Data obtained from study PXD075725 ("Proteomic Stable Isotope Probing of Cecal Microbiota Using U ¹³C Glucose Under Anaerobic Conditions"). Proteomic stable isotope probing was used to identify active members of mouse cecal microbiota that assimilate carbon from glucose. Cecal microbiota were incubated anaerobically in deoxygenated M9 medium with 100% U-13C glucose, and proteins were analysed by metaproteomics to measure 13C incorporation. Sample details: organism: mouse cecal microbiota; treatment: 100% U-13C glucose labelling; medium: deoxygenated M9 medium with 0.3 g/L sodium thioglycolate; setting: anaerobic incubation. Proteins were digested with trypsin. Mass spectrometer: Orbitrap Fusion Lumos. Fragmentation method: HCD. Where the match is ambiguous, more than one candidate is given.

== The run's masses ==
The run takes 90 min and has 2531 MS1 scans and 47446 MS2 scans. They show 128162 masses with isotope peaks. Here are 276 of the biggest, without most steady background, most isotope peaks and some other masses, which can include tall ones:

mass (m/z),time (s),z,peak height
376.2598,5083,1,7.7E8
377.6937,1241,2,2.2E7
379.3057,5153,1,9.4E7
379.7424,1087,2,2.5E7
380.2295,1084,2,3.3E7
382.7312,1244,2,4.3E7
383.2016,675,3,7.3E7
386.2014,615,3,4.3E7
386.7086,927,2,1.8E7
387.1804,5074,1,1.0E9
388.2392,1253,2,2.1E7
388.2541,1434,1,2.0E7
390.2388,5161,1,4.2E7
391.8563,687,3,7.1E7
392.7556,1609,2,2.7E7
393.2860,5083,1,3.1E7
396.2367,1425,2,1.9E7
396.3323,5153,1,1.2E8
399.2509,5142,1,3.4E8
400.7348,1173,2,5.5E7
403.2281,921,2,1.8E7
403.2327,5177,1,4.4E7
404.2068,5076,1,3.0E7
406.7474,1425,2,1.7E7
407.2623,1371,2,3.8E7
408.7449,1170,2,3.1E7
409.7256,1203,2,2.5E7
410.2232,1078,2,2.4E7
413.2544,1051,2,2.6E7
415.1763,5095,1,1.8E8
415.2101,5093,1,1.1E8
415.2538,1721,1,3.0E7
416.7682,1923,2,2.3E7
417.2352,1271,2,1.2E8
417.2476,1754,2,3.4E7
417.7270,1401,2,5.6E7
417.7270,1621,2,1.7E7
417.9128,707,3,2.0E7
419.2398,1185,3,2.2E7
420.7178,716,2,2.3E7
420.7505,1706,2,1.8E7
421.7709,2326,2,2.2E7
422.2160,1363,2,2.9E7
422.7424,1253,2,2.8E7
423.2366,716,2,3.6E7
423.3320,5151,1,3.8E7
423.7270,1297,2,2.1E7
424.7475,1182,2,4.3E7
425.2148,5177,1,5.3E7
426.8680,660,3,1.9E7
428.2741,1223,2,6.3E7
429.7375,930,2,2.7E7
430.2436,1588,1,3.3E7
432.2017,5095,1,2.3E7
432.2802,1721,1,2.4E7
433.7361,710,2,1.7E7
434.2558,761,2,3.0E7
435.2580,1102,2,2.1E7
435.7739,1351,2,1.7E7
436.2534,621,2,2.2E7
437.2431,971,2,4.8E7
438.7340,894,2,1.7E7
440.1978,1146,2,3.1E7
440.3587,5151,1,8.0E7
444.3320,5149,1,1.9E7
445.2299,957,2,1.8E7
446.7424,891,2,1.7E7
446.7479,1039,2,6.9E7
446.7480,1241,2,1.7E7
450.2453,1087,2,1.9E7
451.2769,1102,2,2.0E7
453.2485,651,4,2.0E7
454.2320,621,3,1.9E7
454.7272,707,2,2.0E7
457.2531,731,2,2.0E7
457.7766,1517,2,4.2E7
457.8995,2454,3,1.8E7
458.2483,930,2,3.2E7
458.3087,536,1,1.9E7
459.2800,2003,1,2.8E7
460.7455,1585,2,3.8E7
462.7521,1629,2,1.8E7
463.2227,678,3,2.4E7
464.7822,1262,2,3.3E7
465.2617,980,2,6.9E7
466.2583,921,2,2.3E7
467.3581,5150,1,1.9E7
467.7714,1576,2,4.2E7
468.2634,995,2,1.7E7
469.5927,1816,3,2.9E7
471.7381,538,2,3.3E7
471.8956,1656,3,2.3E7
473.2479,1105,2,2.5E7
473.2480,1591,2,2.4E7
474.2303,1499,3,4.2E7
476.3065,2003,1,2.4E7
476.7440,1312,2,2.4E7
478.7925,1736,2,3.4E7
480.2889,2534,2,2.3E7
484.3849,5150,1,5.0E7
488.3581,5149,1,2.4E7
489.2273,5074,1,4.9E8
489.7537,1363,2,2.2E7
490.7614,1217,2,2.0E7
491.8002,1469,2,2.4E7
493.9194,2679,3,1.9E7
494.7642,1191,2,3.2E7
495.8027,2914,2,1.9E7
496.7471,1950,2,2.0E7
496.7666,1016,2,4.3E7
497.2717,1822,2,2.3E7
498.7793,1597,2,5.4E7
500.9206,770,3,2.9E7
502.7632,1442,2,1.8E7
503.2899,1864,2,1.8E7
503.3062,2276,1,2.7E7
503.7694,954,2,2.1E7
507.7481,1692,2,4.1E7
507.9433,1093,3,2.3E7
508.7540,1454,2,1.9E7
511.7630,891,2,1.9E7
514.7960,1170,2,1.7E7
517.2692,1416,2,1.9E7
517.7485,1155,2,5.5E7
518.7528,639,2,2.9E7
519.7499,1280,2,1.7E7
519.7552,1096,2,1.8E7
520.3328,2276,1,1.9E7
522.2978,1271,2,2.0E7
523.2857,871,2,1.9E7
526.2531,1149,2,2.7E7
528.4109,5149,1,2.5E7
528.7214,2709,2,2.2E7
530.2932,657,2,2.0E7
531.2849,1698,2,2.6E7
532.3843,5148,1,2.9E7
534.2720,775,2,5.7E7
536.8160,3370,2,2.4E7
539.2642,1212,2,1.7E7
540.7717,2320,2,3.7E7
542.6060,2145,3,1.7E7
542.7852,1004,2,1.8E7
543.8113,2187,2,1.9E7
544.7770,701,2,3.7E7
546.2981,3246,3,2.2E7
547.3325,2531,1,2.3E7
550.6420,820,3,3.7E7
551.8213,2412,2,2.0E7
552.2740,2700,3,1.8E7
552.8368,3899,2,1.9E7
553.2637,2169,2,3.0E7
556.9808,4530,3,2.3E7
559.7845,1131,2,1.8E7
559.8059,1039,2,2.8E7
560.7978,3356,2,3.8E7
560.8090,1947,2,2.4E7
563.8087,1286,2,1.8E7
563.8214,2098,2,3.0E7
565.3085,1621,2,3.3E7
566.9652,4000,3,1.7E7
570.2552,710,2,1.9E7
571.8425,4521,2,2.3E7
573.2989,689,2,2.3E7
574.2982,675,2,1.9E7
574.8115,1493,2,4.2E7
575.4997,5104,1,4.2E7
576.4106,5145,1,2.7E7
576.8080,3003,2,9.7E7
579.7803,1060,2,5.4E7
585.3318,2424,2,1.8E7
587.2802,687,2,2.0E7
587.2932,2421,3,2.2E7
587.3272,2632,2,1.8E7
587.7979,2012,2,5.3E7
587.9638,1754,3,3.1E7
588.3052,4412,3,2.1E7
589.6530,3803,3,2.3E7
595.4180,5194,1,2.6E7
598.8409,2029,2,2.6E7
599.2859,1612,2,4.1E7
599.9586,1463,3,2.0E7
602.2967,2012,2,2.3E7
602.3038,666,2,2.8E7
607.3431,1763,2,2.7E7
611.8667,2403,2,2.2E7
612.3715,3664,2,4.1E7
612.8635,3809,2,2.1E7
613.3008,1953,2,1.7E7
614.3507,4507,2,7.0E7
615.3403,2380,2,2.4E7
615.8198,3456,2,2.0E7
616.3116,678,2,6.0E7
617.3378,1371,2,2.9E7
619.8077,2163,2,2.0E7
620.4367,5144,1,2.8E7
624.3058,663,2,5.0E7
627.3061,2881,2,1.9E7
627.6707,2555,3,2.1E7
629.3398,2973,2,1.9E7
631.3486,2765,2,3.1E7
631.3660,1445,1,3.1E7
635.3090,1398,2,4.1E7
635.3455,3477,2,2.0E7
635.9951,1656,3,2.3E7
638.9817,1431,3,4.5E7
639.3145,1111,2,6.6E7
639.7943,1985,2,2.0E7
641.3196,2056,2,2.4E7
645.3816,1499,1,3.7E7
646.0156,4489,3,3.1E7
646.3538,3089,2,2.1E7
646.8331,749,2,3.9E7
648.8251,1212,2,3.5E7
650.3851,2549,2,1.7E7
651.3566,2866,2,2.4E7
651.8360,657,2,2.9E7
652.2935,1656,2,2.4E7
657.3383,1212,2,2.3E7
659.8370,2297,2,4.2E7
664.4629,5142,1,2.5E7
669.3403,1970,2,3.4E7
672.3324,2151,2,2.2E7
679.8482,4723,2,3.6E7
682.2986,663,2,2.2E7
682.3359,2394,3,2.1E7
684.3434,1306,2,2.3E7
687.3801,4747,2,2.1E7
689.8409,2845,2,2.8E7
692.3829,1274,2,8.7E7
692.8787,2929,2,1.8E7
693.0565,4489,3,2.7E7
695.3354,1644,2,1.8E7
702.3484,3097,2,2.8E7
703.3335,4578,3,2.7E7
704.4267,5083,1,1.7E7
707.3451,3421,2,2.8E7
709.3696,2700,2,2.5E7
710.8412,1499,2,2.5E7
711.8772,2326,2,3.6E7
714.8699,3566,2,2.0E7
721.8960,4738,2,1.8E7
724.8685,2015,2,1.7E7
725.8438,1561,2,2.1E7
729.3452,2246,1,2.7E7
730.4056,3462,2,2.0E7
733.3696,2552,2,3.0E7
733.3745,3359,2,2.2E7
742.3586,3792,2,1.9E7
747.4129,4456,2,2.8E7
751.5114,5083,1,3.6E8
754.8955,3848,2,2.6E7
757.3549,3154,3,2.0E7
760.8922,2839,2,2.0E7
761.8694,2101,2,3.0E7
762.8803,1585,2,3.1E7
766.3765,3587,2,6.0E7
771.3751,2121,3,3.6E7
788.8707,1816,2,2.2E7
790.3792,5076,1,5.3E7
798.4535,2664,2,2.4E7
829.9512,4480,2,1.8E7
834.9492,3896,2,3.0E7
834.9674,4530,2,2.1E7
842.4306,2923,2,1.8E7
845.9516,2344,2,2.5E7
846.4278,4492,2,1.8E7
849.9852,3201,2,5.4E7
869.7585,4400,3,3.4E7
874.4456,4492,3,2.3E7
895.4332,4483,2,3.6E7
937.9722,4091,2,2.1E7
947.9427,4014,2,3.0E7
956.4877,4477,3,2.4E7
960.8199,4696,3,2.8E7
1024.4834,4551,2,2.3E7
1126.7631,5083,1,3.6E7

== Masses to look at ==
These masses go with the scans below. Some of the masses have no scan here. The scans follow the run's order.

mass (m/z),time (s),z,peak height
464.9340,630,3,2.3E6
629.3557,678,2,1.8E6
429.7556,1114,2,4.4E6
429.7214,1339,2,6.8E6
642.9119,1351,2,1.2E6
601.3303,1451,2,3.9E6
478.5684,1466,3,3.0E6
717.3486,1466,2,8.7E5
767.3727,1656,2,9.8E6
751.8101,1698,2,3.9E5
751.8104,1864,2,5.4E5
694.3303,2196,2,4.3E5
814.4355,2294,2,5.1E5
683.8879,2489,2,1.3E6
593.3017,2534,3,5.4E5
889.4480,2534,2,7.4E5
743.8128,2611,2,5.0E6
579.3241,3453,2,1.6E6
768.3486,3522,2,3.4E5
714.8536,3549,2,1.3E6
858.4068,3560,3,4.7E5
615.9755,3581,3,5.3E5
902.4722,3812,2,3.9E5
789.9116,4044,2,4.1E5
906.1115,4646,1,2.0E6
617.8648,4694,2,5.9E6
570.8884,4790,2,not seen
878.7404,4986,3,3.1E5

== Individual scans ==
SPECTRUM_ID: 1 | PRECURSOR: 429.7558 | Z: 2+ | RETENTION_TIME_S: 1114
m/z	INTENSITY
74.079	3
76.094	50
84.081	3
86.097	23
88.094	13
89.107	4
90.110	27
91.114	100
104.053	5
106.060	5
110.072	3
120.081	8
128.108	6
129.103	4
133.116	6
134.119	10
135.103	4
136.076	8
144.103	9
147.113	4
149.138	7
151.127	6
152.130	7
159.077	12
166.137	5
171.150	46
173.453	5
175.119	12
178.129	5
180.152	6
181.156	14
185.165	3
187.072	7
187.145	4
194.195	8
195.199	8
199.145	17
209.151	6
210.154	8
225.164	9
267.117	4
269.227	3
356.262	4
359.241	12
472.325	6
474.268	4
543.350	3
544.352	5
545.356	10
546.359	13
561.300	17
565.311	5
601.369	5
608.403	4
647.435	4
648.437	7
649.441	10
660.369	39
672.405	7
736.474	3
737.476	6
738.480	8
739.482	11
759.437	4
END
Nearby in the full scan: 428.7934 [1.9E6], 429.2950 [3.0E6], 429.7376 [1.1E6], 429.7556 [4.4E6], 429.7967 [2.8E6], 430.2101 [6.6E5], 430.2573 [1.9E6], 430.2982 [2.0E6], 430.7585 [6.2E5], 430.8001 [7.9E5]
Fragment assignments: {"imm L/I": 86.097, "a2": 171.150, "y1": 175.119, "b2": 199.145, "y3": 359.241, "y4": 474.268, "y5": 561.300, "y6": 660.369, "y7": 759.437}
Best match: VVVSDLAR
Est. probability: 99%

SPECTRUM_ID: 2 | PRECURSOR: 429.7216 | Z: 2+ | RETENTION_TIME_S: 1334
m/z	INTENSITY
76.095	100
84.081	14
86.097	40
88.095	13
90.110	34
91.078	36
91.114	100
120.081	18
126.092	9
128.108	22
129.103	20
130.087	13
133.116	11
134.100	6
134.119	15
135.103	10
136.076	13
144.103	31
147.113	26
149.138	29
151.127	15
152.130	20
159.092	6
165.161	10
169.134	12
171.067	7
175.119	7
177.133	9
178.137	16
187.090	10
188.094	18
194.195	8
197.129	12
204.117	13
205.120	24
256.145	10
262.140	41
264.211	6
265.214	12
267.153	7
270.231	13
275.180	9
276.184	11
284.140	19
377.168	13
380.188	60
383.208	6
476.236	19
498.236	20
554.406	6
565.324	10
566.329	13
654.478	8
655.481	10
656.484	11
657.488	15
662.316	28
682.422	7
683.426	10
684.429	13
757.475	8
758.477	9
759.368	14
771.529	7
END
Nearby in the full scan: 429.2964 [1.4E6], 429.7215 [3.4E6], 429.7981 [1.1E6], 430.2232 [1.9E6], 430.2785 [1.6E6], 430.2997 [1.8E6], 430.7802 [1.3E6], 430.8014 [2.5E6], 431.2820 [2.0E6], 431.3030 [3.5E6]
Fragment assignments: {"imm K-NH3": 84.081, "y1-H2O": 129.103, "y1-NH3": 130.087, "y1": 147.113, "imm W": 159.092, "a2": 169.134, "b2": 197.129, "y2": 262.140, "y3": 377.168, "y6^2": 380.188, "b3": 383.208, "y4": 476.236, "int PWVD": 498.236, "y5": 662.316, "y6": 759.368}
Best match: VPWVDDK
Est. probability: 99%

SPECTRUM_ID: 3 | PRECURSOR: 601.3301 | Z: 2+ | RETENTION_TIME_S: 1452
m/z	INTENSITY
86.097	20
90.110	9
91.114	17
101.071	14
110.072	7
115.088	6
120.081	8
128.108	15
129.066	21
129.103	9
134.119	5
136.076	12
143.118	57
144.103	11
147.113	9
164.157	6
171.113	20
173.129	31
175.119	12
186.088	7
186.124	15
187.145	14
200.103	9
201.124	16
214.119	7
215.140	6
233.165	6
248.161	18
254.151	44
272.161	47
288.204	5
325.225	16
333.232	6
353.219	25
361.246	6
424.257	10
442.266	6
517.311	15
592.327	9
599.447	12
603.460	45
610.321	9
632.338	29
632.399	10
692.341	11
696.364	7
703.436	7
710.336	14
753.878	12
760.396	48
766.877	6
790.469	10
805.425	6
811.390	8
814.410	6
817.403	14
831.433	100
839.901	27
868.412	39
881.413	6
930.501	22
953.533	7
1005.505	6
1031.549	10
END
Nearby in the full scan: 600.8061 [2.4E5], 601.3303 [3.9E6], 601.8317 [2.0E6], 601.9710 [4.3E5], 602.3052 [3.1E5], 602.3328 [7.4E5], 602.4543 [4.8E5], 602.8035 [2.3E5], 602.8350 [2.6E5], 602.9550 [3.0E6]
Fragment assignments: {"imm L/I": 86.097, "imm Q": 101.071, "a2": 143.118, "b2": 171.113, "int TV-CO": 173.129, "y1": 175.119, "int LT-CO": 187.145, "int AQ": 200.103, "int TV": 201.124, "int LT": 215.140, "b3-H2O": 254.151, "b3": 272.161, "y2": 288.204, "b4-H2O": 353.219, "b5-H2O": 424.257, "b5": 442.266, "y4": 517.311, "precursor-H2O^2": 592.327, "y5": 632.338, "y6": 760.396, "y7-NH3": 814.410, "y7": 831.433, "y8": 930.501, "y9": 1031.549}
Best match: GLTVAQDTQLR
Est. probability: 99%

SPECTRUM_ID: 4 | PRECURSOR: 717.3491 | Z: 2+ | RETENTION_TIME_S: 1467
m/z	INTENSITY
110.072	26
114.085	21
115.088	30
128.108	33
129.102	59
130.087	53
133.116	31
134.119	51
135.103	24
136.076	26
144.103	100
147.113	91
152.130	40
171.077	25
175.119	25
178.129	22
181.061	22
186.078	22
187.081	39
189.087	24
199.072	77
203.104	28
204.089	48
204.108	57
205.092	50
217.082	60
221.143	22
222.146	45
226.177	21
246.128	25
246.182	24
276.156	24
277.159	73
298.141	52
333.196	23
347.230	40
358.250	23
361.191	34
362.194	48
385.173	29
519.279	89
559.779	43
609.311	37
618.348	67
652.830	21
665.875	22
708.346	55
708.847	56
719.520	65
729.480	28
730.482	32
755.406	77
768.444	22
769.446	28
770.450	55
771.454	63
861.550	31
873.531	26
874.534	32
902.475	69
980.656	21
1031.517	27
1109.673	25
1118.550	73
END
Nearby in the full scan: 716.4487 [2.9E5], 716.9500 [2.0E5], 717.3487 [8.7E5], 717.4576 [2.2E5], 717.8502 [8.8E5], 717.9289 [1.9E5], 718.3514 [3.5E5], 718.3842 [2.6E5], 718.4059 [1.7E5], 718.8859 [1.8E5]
Fragment assignments: {"imm H": 110.072, "y1-H2O": 129.102, "y1-NH3": 130.087, "y1": 147.113, "a2": 189.087, "b2-H2O": 199.072, "b2": 217.082, "y2": 246.182, "b3-H2O": 298.141, "y3": 347.230, "b4-H2O": 385.173, "y5": 519.279, "y10^2": 559.779, "y11^2": 609.311, "y6": 618.348, "y12^2": 652.830, "precursor-H2O^2": 708.346, "precursor-H2O^2+i": 708.847, "y7": 755.406, "y8": 902.475, "y9": 1031.517, "y10": 1118.550}
Best match: ESVSEFHVGDTVK
Est. probability: 99%

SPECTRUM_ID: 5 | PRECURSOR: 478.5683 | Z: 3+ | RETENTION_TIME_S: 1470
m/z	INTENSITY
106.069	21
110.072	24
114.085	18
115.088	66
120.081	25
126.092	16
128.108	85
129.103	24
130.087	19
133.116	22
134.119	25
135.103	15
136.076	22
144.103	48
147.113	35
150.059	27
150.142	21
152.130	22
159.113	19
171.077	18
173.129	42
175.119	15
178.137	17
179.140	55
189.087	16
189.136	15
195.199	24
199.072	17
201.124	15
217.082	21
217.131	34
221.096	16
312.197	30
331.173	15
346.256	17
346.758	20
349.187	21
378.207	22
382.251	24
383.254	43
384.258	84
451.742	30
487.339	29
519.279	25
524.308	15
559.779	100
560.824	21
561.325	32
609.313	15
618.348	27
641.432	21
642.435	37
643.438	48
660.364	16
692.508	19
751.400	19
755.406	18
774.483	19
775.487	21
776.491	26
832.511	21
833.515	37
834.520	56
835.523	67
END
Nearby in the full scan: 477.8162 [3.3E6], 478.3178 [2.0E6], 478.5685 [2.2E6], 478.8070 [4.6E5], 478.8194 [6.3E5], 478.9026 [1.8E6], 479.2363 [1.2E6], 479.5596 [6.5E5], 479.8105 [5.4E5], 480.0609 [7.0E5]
Same neutral mass as scan 4, at another charge and at about the same time. Shared peaks include scan 4's b2, y1, y5, y6, y7, y10^2 and y11^2.
Fragment assignments: {"imm H": 110.072, "imm F": 120.081, "y1-H2O": 129.103, "y1-NH3": 130.087, "y1": 147.113, "a2": 189.087, "b2-H2O": 199.072, "b2": 217.082, "y7^2": 378.207, "y8^2": 451.742, "y5": 519.279, "y10^2": 559.779, "y11^2": 609.313, "y6": 618.348, "y7": 755.406}
Best match: ESVSEFHVGDTVK
Est. probability: 99%

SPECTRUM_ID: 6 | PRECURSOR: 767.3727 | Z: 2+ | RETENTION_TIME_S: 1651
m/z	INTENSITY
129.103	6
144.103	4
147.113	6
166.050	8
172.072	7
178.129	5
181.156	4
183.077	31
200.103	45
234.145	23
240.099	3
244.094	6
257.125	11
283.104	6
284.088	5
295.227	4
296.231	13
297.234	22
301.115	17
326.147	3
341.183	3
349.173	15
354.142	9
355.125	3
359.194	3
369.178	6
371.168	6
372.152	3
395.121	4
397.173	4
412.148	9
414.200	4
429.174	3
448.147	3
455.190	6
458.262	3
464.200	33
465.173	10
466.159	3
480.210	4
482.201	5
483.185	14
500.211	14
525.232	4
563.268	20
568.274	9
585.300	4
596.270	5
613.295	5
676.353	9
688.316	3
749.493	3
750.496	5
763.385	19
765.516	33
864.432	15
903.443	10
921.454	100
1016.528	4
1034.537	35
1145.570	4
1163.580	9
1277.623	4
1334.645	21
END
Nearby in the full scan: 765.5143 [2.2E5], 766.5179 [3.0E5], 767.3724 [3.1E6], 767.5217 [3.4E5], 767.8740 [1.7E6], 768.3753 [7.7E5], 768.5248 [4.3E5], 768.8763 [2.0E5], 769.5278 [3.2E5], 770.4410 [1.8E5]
Fragment assignments: {"y1-H2O": 129.103, "y1": 147.113, "int GN": 172.072, "b2-NH3": 183.077, "b2": 200.103, "y2": 234.145, "b3-NH3": 240.099, "int NE": 244.094, "b3": 257.125, "int GNE-H2O": 283.104, "int GNE": 301.115, "y3": 349.173, "b4-NH3": 354.142, "int IGTS": 359.194, "b4": 371.168, "int GNEI": 414.200, "int QGNE": 429.174, "y4": 464.200, "b5-H2O": 482.201, "b5-NH3": 483.185, "b5": 500.211, "y5": 563.268, "a6": 585.300, "b6-NH3": 596.270, "b6": 613.295, "y6": 676.353, "y7": 763.385, "y8": 864.432, "y9-H2O": 903.443, "y9": 921.454, "y10-H2O": 1016.528, "y10": 1034.537, "y11-H2O": 1145.570, "y11": 1163.580, "y12": 1277.623, "y13": 1334.645}
Best match: AQGNEIGTSLVDDSK
Est. probability: 99%

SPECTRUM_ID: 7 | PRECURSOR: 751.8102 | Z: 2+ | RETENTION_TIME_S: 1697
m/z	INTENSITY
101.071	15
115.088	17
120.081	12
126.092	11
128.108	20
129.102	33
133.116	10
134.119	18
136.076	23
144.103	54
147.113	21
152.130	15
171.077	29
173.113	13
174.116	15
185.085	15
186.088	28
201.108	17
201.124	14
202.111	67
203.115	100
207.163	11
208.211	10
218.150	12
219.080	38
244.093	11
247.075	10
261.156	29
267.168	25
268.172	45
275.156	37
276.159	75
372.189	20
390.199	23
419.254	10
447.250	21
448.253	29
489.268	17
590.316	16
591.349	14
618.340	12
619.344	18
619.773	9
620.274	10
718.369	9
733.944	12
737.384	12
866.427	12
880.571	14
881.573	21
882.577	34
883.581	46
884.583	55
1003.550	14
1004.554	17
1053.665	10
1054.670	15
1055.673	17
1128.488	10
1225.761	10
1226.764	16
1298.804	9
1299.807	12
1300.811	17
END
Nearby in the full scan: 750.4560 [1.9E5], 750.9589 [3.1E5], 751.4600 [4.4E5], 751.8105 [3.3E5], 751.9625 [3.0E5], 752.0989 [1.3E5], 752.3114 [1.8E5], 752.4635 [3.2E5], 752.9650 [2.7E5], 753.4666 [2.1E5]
Fragment assignments: {"imm Q": 101.071, "imm F": 120.081, "y1-H2O": 129.102, "y1": 147.113, "a2": 219.080, "b2": 247.075, "y2": 261.156, "y3-H2O": 372.189, "y3": 390.199, "y4": 489.268, "y5": 590.316, "y10-H2O^2": 619.773, "y10-H2O^2+i": 620.274, "y6": 737.384, "y7": 866.427, "y9": 1128.488}
Best match: DMQDM(ox)EFTVENK
Est. probability: 99%

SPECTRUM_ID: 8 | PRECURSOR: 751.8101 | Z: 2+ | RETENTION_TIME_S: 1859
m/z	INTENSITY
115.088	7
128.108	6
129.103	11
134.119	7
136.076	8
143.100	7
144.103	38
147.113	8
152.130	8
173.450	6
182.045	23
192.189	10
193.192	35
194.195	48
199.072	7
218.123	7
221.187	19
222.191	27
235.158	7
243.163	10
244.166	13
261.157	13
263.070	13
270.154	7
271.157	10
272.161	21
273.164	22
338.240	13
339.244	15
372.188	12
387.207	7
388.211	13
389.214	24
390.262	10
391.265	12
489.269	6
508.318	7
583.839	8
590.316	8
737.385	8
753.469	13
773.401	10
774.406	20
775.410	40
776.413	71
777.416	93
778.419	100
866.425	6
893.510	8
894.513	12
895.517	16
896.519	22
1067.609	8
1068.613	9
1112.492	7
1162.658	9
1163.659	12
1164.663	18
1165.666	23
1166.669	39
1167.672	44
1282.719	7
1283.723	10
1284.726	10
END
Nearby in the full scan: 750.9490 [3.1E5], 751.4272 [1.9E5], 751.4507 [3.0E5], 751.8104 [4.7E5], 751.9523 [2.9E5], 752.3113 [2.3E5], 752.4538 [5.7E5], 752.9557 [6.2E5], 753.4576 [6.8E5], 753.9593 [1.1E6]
The same precursor as scan 7, but 3 min later. A modification may sit on another residue here, which would move the fragments between the two sites. Recurring here: that scan's y1, y2, y4, y5, y6 and y7.
Fragment assignments: {"y1-H2O": 129.103, "y1": 147.113, "b2-CH4SO": 199.072, "y2": 261.157, "b2": 263.070, "y3-H2O": 372.188, "y4": 489.269, "y5": 590.316, "y6": 737.385, "y7": 866.425, "y9": 1112.492}
Best match: DM(ox)QDMEFTVENK
Est. probability: 90%

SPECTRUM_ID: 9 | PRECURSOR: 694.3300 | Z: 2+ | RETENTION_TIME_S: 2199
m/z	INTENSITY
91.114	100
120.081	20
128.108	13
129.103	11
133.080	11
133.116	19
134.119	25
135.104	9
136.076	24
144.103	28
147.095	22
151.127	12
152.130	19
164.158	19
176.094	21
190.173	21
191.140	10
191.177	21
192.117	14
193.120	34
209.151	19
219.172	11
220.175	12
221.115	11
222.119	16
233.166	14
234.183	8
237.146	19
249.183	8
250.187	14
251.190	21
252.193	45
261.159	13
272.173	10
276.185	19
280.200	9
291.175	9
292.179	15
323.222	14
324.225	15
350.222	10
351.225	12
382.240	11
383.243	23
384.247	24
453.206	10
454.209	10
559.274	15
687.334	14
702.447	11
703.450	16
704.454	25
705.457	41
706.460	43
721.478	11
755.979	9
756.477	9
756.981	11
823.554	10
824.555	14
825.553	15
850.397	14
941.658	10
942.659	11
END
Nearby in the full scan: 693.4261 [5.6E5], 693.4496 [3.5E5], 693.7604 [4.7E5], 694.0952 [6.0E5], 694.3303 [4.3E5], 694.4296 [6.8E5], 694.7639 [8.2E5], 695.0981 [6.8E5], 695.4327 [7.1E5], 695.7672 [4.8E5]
Fragment assignments: {"imm F": 120.081, "y1-H2O": 129.103, "imm Y": 136.076, "a2": 233.166, "b2": 261.159, "y5": 559.274, "y7": 687.334, "y8": 850.397}
Best match: LFNYYGAPDAEK
Est. probability: 90%

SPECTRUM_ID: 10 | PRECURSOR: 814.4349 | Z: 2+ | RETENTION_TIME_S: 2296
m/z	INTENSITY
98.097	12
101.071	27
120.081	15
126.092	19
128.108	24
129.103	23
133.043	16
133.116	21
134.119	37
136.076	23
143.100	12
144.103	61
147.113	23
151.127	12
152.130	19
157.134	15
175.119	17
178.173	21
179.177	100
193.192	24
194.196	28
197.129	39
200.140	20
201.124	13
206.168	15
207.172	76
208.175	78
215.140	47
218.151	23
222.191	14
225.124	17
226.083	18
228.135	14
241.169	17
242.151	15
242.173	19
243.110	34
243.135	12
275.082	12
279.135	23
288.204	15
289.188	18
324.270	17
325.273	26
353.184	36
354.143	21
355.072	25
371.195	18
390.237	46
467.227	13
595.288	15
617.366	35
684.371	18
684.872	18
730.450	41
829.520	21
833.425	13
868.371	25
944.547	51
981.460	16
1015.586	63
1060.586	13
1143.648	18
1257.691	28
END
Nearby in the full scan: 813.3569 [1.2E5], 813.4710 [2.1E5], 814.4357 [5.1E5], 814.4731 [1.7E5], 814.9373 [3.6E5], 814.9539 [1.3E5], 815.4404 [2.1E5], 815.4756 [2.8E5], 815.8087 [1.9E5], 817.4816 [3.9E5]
Fragment assignments: {"imm Q": 101.071, "y1-H2O": 129.103, "y1": 147.113, "y2-H2O": 200.140, "y2-NH3": 201.124, "a2": 215.140, "y2": 218.151, "b2-H2O": 225.124, "b2": 243.135, "y3": 289.188, "b3-H2O": 353.184, "b3": 371.195, "y4": 390.237, "b4-H2O": 467.227, "b5-H2O": 595.288, "y6": 617.366, "y13-H2O^2": 684.371, "y13-H2O^2+i": 684.872, "y7": 730.450, "y8": 829.520, "y9": 944.547, "y10": 1015.586, "y11": 1143.648, "y12": 1257.691}
Best match: EIQNQADVINITAAK
Est. probability: 99%

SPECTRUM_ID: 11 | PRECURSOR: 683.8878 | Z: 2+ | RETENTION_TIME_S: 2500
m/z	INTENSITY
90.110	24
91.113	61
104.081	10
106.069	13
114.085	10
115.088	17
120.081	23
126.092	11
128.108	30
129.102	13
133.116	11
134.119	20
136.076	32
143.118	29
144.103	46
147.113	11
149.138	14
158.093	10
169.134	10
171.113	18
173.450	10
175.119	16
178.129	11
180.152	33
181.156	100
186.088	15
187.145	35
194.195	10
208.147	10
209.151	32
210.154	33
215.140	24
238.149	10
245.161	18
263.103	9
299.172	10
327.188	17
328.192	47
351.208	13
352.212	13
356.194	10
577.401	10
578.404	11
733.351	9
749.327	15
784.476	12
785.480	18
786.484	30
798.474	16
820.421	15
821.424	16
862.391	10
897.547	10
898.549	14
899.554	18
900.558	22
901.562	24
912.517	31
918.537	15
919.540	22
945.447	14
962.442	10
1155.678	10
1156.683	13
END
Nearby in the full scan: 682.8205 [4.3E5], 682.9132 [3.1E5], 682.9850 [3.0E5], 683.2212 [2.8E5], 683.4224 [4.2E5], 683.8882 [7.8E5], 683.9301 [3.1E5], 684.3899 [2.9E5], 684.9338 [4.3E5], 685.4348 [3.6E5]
Fragment assignments: {"y1-H2O": 129.102, "a2": 143.118, "y1": 147.113, "b2": 171.113, "b4": 356.194, "y8": 798.474, "y9": 912.517}
Best match: AVANVNGPIAEALK
Est. probability: 90%

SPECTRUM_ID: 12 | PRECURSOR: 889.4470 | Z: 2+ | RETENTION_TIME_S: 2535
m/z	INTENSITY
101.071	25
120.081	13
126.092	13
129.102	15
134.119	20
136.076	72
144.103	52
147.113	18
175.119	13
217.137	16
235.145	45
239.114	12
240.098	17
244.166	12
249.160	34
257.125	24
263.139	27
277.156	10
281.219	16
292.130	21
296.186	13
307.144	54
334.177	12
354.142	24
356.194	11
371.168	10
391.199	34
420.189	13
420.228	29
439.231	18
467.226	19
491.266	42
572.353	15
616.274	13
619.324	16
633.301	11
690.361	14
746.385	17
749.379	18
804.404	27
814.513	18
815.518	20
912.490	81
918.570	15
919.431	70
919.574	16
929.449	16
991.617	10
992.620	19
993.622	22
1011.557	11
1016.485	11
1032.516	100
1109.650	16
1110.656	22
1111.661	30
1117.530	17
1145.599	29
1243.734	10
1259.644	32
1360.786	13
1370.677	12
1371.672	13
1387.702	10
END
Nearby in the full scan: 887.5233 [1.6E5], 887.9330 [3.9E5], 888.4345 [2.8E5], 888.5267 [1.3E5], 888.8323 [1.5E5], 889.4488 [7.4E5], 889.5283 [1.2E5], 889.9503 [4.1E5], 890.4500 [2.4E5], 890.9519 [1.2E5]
Fragment assignments: {"imm Q": 101.071, "y1-H2O": 129.102, "imm Y": 136.076, "y1": 147.113, "a2": 235.145, "int QQ": 257.125, "b2": 263.139, "int YQ": 292.130, "y2": 307.144, "int QNI": 356.194, "int QQN": 371.168, "b3": 391.199, "int YQQ": 420.189, "y3": 420.228, "y4": 491.266, "b5-NH3": 616.274, "y5": 619.324, "b5": 633.301, "y6": 690.361, "b6": 746.385, "y13-H2O^2": 749.379, "y7": 804.404, "y8": 919.431, "y9": 1032.516, "y10": 1145.599, "y11": 1259.644, "y12-NH3": 1370.677, "y12-NH3+i": 1371.672, "y12": 1387.702}
Best match: VYQQNIIDNAQALC(cam)K
Est. probability: 99%

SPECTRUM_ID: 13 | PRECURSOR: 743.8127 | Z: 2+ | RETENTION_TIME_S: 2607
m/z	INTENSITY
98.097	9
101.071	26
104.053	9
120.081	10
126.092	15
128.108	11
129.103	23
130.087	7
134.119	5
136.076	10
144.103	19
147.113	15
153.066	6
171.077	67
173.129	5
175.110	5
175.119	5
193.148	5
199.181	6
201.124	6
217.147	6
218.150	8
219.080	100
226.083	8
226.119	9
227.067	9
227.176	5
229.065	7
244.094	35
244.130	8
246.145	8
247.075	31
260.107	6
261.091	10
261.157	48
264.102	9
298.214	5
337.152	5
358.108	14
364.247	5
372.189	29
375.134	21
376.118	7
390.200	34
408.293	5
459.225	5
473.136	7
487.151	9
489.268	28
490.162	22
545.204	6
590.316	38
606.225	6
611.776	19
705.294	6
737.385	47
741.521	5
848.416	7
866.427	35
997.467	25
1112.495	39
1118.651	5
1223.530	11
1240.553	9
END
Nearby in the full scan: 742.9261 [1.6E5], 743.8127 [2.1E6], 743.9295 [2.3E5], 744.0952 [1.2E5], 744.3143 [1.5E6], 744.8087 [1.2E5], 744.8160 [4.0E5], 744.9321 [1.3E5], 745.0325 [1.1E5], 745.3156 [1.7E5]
Compared with scan 8, this peptide measures about 15.99 Da lighter. Shared peaks include scan 8's y1, y2, y4, y5, y6, y7 and y9. Moved by the same mass: that scan's b2 to 247.075.
Fragment assignments: {"imm Q": 101.071, "imm M": 104.053, "imm F": 120.081, "y1-H2O": 129.103, "y1-NH3": 130.087, "y1": 147.113, "int TV-CO": 173.129, "int TV": 201.124, "a2": 219.080, "b2-H2O": 229.065, "int QD": 244.094, "y2-NH3": 244.130, "b2": 247.075, "int MQ": 260.107, "int ME": 261.091, "y2": 261.157, "b3-NH3": 358.108, "y3-H2O": 372.189, "b3": 375.134, "int DME": 376.118, "y3": 390.200, "b4-NH3": 473.136, "y4": 489.268, "b4": 490.162, "y5": 590.316, "y10-H2O^2": 611.776, "y6": 737.385, "y7-H2O": 848.416, "y7": 866.427, "y8": 997.467, "y9": 1112.495, "y10-NH3": 1223.530, "y10": 1240.553}
Best match: DMQDMEFTVENK
Est. probability: 99%

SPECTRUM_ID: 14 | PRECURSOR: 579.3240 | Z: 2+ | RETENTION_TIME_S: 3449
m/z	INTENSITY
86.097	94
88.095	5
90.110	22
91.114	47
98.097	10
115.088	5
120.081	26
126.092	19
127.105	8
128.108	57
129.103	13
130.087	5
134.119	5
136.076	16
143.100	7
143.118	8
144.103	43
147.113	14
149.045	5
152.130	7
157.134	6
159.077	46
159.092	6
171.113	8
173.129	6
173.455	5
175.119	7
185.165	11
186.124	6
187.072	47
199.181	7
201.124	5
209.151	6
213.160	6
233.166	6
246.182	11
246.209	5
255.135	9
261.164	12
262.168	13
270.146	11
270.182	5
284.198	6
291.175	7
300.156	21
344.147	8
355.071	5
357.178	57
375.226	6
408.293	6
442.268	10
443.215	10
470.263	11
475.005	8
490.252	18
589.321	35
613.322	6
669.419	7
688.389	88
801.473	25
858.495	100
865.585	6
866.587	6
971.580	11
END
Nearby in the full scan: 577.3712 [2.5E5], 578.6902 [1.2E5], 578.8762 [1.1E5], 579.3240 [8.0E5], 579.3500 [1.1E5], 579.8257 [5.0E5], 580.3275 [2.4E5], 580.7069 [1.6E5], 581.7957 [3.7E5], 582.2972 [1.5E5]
Fragment assignments: {"imm L/I": 86.097, "y1-H2O": 129.103, "y1-NH3": 130.087, "int LG-CO": 143.118, "y1": 147.113, "a2": 159.077, "int LG": 171.113, "int IV-CO": 185.165, "b2": 187.072, "int IV": 213.160, "y2": 246.182, "int GIV": 270.182, "int LGI": 284.198, "b3": 300.156, "int VDE": 344.147, "b4": 357.178, "y3": 375.226, "a5": 442.268, "int VVDE": 443.215, "b5": 470.263, "y4": 490.252, "y5": 589.321, "y6": 688.389, "y7": 801.473, "y8": 858.495, "y9": 971.580}
Best match: DALGIVVDEVK
Est. probability: 99%

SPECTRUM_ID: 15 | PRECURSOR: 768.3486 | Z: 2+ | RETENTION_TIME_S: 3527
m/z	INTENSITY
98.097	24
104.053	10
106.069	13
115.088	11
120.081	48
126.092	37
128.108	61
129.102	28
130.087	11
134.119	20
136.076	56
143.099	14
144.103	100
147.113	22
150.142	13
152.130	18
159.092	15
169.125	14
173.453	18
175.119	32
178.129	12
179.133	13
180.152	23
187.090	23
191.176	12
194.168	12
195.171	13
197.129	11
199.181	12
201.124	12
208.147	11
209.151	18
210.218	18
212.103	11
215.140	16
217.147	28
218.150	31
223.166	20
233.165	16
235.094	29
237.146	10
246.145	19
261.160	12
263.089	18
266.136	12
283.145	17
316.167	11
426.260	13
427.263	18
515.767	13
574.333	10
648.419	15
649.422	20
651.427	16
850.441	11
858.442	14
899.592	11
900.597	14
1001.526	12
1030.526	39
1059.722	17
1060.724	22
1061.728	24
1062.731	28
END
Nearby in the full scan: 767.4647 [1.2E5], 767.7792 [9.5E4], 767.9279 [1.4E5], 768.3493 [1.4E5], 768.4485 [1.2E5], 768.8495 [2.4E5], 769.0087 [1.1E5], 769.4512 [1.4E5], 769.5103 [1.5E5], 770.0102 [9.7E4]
Fragment assignments: {"imm M": 104.053, "y1-H2O": 129.102, "y1-NH3": 130.087, "y1": 147.113, "a2": 235.094, "b2": 263.089, "y9^2": 515.767, "y9": 1030.526}
Best match: MMENPEQLVEGMK
Est. probability: 90%

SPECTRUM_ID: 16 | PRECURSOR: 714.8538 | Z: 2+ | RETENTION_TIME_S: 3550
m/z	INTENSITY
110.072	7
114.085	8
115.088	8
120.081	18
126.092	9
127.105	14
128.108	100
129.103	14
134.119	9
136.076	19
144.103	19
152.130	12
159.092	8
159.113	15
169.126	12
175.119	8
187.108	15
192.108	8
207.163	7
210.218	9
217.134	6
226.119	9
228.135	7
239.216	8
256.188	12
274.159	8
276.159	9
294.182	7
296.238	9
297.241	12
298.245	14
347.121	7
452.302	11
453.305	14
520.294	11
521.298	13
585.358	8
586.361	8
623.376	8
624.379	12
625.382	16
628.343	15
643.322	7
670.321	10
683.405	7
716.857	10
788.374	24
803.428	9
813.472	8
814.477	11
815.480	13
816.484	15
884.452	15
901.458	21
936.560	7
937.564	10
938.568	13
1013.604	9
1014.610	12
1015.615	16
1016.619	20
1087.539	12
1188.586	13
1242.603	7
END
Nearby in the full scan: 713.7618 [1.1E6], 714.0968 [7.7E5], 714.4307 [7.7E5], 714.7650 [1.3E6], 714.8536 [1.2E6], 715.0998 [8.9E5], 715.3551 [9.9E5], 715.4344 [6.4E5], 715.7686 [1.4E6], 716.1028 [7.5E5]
Fragment assignments: {"imm F": 120.081, "a2": 159.113, "b2": 187.108, "b3-H2O": 226.119, "y2": 294.182, "y5": 670.321, "y7": 884.452, "y11": 1242.603}
Best match: VSGSDVTLNFDKF
Est. probability: 75%

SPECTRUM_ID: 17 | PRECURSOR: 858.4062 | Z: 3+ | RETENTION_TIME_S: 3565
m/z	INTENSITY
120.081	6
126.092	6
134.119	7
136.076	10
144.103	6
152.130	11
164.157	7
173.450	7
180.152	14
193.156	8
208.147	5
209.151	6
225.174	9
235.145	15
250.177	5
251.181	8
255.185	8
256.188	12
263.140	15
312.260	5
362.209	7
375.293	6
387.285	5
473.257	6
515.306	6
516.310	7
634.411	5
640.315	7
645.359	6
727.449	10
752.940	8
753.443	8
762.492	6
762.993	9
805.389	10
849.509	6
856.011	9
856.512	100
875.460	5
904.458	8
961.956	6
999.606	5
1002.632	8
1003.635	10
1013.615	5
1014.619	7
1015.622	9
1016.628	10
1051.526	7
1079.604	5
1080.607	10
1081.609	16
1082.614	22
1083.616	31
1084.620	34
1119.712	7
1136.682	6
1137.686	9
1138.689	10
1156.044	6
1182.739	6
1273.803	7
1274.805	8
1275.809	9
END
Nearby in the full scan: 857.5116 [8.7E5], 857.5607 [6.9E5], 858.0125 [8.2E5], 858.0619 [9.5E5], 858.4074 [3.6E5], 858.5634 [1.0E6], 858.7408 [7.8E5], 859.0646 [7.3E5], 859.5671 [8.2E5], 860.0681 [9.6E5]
Fragment assignments: {"imm F": 120.081, "imm Y": 136.076, "a2": 235.145, "b2": 263.140, "b3": 362.209, "y11^2": 640.315, "y6": 645.359, "y7": 805.389, "y8": 904.458, "y17^2": 961.956, "y9": 1051.526, "y21^2": 1156.044}
Best match: YVVMSAPSKDDTPMFVC(cam)GVNLDK
Est. probability: 90%

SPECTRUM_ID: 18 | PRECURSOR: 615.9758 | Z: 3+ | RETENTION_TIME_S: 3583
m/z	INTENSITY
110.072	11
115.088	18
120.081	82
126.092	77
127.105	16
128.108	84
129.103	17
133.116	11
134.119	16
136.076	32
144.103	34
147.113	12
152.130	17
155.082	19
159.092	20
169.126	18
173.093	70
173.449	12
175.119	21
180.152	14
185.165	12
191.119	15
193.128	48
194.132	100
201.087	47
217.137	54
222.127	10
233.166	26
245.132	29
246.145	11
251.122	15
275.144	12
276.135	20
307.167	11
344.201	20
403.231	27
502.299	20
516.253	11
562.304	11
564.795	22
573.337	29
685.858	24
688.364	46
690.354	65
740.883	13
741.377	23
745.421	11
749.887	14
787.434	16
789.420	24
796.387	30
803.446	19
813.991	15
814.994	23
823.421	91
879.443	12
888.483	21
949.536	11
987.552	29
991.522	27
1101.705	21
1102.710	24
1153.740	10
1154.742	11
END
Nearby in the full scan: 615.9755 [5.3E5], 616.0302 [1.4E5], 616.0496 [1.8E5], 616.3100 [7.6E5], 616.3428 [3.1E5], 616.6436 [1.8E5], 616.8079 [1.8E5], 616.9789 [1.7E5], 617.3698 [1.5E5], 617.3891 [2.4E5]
Fragment assignments: {"imm H": 110.072, "imm F": 120.081, "a2": 173.093, "y1": 175.119, "b2": 201.087, "y3": 403.231, "y4": 502.299, "y10^2": 564.795, "y5": 573.337, "y12^2": 685.858, "y6": 688.364, "y13-H2O^2": 740.883, "y13-NH3^2": 741.377, "y13^2": 749.887, "y7": 787.434, "y14^2": 823.421, "y9": 991.522}
Best match: AEFQLEHGFVDAVVER
Est. probability: 99%

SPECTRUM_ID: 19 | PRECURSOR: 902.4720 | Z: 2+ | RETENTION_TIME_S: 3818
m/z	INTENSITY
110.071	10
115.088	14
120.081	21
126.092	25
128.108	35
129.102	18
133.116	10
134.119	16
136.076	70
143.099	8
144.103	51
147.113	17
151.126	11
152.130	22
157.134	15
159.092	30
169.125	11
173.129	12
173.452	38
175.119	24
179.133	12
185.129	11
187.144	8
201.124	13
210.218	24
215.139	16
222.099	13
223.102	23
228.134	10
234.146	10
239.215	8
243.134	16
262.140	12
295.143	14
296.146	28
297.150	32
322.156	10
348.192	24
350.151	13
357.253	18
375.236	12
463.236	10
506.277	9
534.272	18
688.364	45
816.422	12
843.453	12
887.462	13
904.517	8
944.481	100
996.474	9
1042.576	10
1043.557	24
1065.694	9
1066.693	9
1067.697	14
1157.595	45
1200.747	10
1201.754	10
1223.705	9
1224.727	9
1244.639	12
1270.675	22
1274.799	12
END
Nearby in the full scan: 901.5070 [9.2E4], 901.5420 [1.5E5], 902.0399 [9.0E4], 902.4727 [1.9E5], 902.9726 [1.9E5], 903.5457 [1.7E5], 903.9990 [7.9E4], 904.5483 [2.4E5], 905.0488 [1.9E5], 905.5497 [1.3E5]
Fragment assignments: {"imm Y": 136.076, "a2": 157.134, "imm W": 159.092, "y1": 175.119, "b2": 185.129, "int VGA": 228.134, "b3": 348.192, "y3": 375.236, "int LYW": 463.236, "a4": 506.277, "b4": 534.272, "y6": 688.364, "y7": 816.422, "y8": 887.462, "y9": 944.481, "y10": 1043.557, "y11": 1157.595, "y12": 1270.675}
Best match: ALYWLNVGAQPTDTVR
Est. probability: 99%

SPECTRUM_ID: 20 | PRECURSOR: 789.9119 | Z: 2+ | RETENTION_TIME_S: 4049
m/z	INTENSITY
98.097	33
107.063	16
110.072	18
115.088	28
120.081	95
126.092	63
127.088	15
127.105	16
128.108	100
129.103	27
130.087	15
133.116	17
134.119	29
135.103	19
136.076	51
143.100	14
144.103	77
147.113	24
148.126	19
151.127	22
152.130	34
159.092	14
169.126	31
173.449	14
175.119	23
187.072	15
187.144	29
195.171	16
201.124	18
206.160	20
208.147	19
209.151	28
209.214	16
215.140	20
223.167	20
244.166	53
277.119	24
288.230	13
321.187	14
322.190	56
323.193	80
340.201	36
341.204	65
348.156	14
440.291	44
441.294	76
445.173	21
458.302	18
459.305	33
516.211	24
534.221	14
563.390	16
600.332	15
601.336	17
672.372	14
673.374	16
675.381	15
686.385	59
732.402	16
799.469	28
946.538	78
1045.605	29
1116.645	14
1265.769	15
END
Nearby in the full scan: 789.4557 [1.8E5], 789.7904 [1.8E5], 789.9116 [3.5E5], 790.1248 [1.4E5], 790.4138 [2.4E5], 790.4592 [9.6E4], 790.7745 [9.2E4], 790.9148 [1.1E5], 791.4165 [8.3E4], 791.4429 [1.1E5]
Fragment assignments: {"imm F": 120.081, "y1-H2O": 129.103, "y1-NH3": 130.087, "y1": 147.113, "b2": 187.072, "y2": 244.166, "int FEA": 348.156, "b4-H2O": 445.173, "b5-H2O": 516.211, "b5": 534.221, "y8": 686.385, "y9": 799.469, "y10": 946.538, "y11": 1045.605, "y12": 1116.645}
Best match: EGFEAVFIGSGAGLPK
Est. probability: 99%

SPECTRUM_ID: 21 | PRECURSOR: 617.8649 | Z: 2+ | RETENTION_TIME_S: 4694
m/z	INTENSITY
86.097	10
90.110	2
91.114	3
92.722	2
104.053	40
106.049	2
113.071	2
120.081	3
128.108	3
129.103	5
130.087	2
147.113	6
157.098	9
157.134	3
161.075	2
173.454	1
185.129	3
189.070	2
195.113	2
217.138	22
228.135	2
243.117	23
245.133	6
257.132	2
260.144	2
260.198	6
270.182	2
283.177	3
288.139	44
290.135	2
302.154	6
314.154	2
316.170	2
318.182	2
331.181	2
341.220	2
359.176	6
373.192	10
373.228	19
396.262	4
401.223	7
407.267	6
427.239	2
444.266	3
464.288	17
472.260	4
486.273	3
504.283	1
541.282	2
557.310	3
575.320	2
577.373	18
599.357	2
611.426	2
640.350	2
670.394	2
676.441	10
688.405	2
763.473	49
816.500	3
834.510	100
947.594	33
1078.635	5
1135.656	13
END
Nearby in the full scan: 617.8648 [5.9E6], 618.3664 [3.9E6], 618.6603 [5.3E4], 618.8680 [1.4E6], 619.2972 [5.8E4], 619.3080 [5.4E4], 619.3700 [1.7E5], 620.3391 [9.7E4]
Fragment assignments: {"imm L/I": 86.097, "imm M": 104.053, "imm F": 120.081, "a2": 129.103, "y1-NH3": 130.087, "y1": 147.113, "b2": 157.098, "int IA-CO": 157.134, "int GM-CO": 161.075, "int IA": 185.129, "int GM": 189.070, "int MI-CO": 217.138, "int MI": 245.133, "a3": 260.144, "y2": 260.198, "int VLG": 270.182, "b3": 288.139, "int GMI": 302.154, "int MIA": 316.170, "int LGF": 318.182, "int GMIA": 373.192, "a4": 373.228, "b4": 401.223, "y3": 407.267, "a5": 444.266, "y4": 464.288, "b5": 472.260, "b6-H2O": 541.282, "y5": 577.373, "b7-H2O": 640.350, "y6": 676.441, "y7": 763.473, "y8-H2O": 816.500, "y8": 834.510, "y9": 947.594, "y10": 1078.635, "y11": 1135.656}
Best match: VGMIASVLGFLK
Est. probability: 99%

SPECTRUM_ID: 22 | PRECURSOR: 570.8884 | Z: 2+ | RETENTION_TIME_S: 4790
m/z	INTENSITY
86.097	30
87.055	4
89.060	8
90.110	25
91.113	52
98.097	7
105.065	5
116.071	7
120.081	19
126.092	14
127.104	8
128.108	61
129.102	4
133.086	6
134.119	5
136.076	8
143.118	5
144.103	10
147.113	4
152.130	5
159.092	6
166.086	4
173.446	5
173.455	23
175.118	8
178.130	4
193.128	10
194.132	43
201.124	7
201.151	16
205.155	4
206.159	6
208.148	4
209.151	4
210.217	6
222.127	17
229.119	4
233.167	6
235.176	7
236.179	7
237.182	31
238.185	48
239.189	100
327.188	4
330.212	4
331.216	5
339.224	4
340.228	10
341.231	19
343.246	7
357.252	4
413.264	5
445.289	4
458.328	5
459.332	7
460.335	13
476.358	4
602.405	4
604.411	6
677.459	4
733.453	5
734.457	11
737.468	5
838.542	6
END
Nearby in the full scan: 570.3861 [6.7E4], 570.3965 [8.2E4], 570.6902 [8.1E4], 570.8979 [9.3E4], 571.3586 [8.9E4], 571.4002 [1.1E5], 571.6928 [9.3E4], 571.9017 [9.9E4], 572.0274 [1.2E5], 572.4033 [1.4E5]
Fragment assignments: none
Best match: none found

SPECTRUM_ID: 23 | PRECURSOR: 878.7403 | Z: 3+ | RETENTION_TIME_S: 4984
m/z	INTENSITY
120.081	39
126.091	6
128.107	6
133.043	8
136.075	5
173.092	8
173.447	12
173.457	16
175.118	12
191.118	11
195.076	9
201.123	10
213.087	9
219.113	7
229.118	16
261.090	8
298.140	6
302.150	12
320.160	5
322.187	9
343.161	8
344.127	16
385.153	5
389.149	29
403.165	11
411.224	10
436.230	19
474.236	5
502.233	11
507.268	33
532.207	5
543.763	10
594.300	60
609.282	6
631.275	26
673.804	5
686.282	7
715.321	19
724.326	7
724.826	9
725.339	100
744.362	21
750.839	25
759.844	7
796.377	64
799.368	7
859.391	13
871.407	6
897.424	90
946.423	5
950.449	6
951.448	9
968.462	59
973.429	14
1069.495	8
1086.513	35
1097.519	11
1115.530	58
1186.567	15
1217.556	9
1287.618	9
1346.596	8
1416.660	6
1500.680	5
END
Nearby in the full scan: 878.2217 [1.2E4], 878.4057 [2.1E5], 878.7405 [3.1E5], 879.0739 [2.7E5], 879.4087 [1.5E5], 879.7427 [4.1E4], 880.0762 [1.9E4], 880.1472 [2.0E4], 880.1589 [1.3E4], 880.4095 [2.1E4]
Fragment assignments: {"imm F": 120.081, "imm C(cam)": 133.043, "int TA": 173.092, "y1": 175.118, "int AF-CO": 191.118, "a2": 201.123, "int AF": 219.113, "b2": 229.118, "int ME": 261.090, "int TAF-H2O": 302.150, "int TAF": 320.160, "y2": 322.187, "int LDN": 343.161, "int EC(cam)L-H2O": 385.153, "b3": 389.149, "int EC(cam)L": 403.165, "y3": 436.230, "a4": 474.236, "b4": 502.233, "y4": 507.268, "int EC(cam)LE": 532.207, "y5": 594.300, "b5": 631.275, "y6": 725.339, "b6": 744.362, "y7": 796.377, "b7": 859.391, "y8": 897.424, "y9-H2O": 950.449, "y9-H2O+i": 951.448, "y9": 968.462, "b8": 973.429, "b9-NH3": 1069.495, "b9": 1086.513, "y10-H2O": 1097.519, "y10": 1115.530, "y11": 1186.567, "b10": 1217.556, "y12": 1287.618, "b11": 1346.596, "y13": 1416.660, "b13-H2O": 1500.680}
Best match: VEC(cam)LELDNLMETAFATAMSANFR picked at isotope +1
Est. probability: 99%

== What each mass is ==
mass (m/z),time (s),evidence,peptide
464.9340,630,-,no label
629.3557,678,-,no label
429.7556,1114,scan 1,VVVSDLAR
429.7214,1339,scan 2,VPWVDDK
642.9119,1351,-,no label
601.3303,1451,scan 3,GLTVAQDTQLR
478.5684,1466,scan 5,ESVSEFHVGDTVK
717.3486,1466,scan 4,ESVSEFHVGDTVK
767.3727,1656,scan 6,AQGNEIGTSLVDDSK
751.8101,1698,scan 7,DMQDM(ox)EFTVENK
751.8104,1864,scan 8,DM(ox)QDMEFTVENK
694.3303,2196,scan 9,LFNYYGAPDAEK
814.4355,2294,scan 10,EIQNQADVINITAAK
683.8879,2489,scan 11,AVANVNGPIAEALK
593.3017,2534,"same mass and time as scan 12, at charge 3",VYQQNIIDNAQALC(cam)K
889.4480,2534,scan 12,VYQQNIIDNAQALC(cam)K
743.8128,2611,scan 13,DMQDMEFTVENK
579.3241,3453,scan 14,DALGIVVDEVK
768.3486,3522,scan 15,MMENPEQLVEGMK
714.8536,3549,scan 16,VSGSDVTLNFDKF (uncertain)
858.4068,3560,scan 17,YVVMSAPSKDDTPMFVC(cam)GVNLDK
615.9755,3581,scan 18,AEFQLEHGFVDAVVER
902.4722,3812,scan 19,ALYWLNVGAQPTDTVR
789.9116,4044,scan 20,EGFEAVFIGSGAGLPK
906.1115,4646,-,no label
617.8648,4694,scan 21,VGMIASVLGFLK
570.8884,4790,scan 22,no label
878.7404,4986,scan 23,VEC(cam)LELDNLMETAFATAMSANFR picked at isotope +1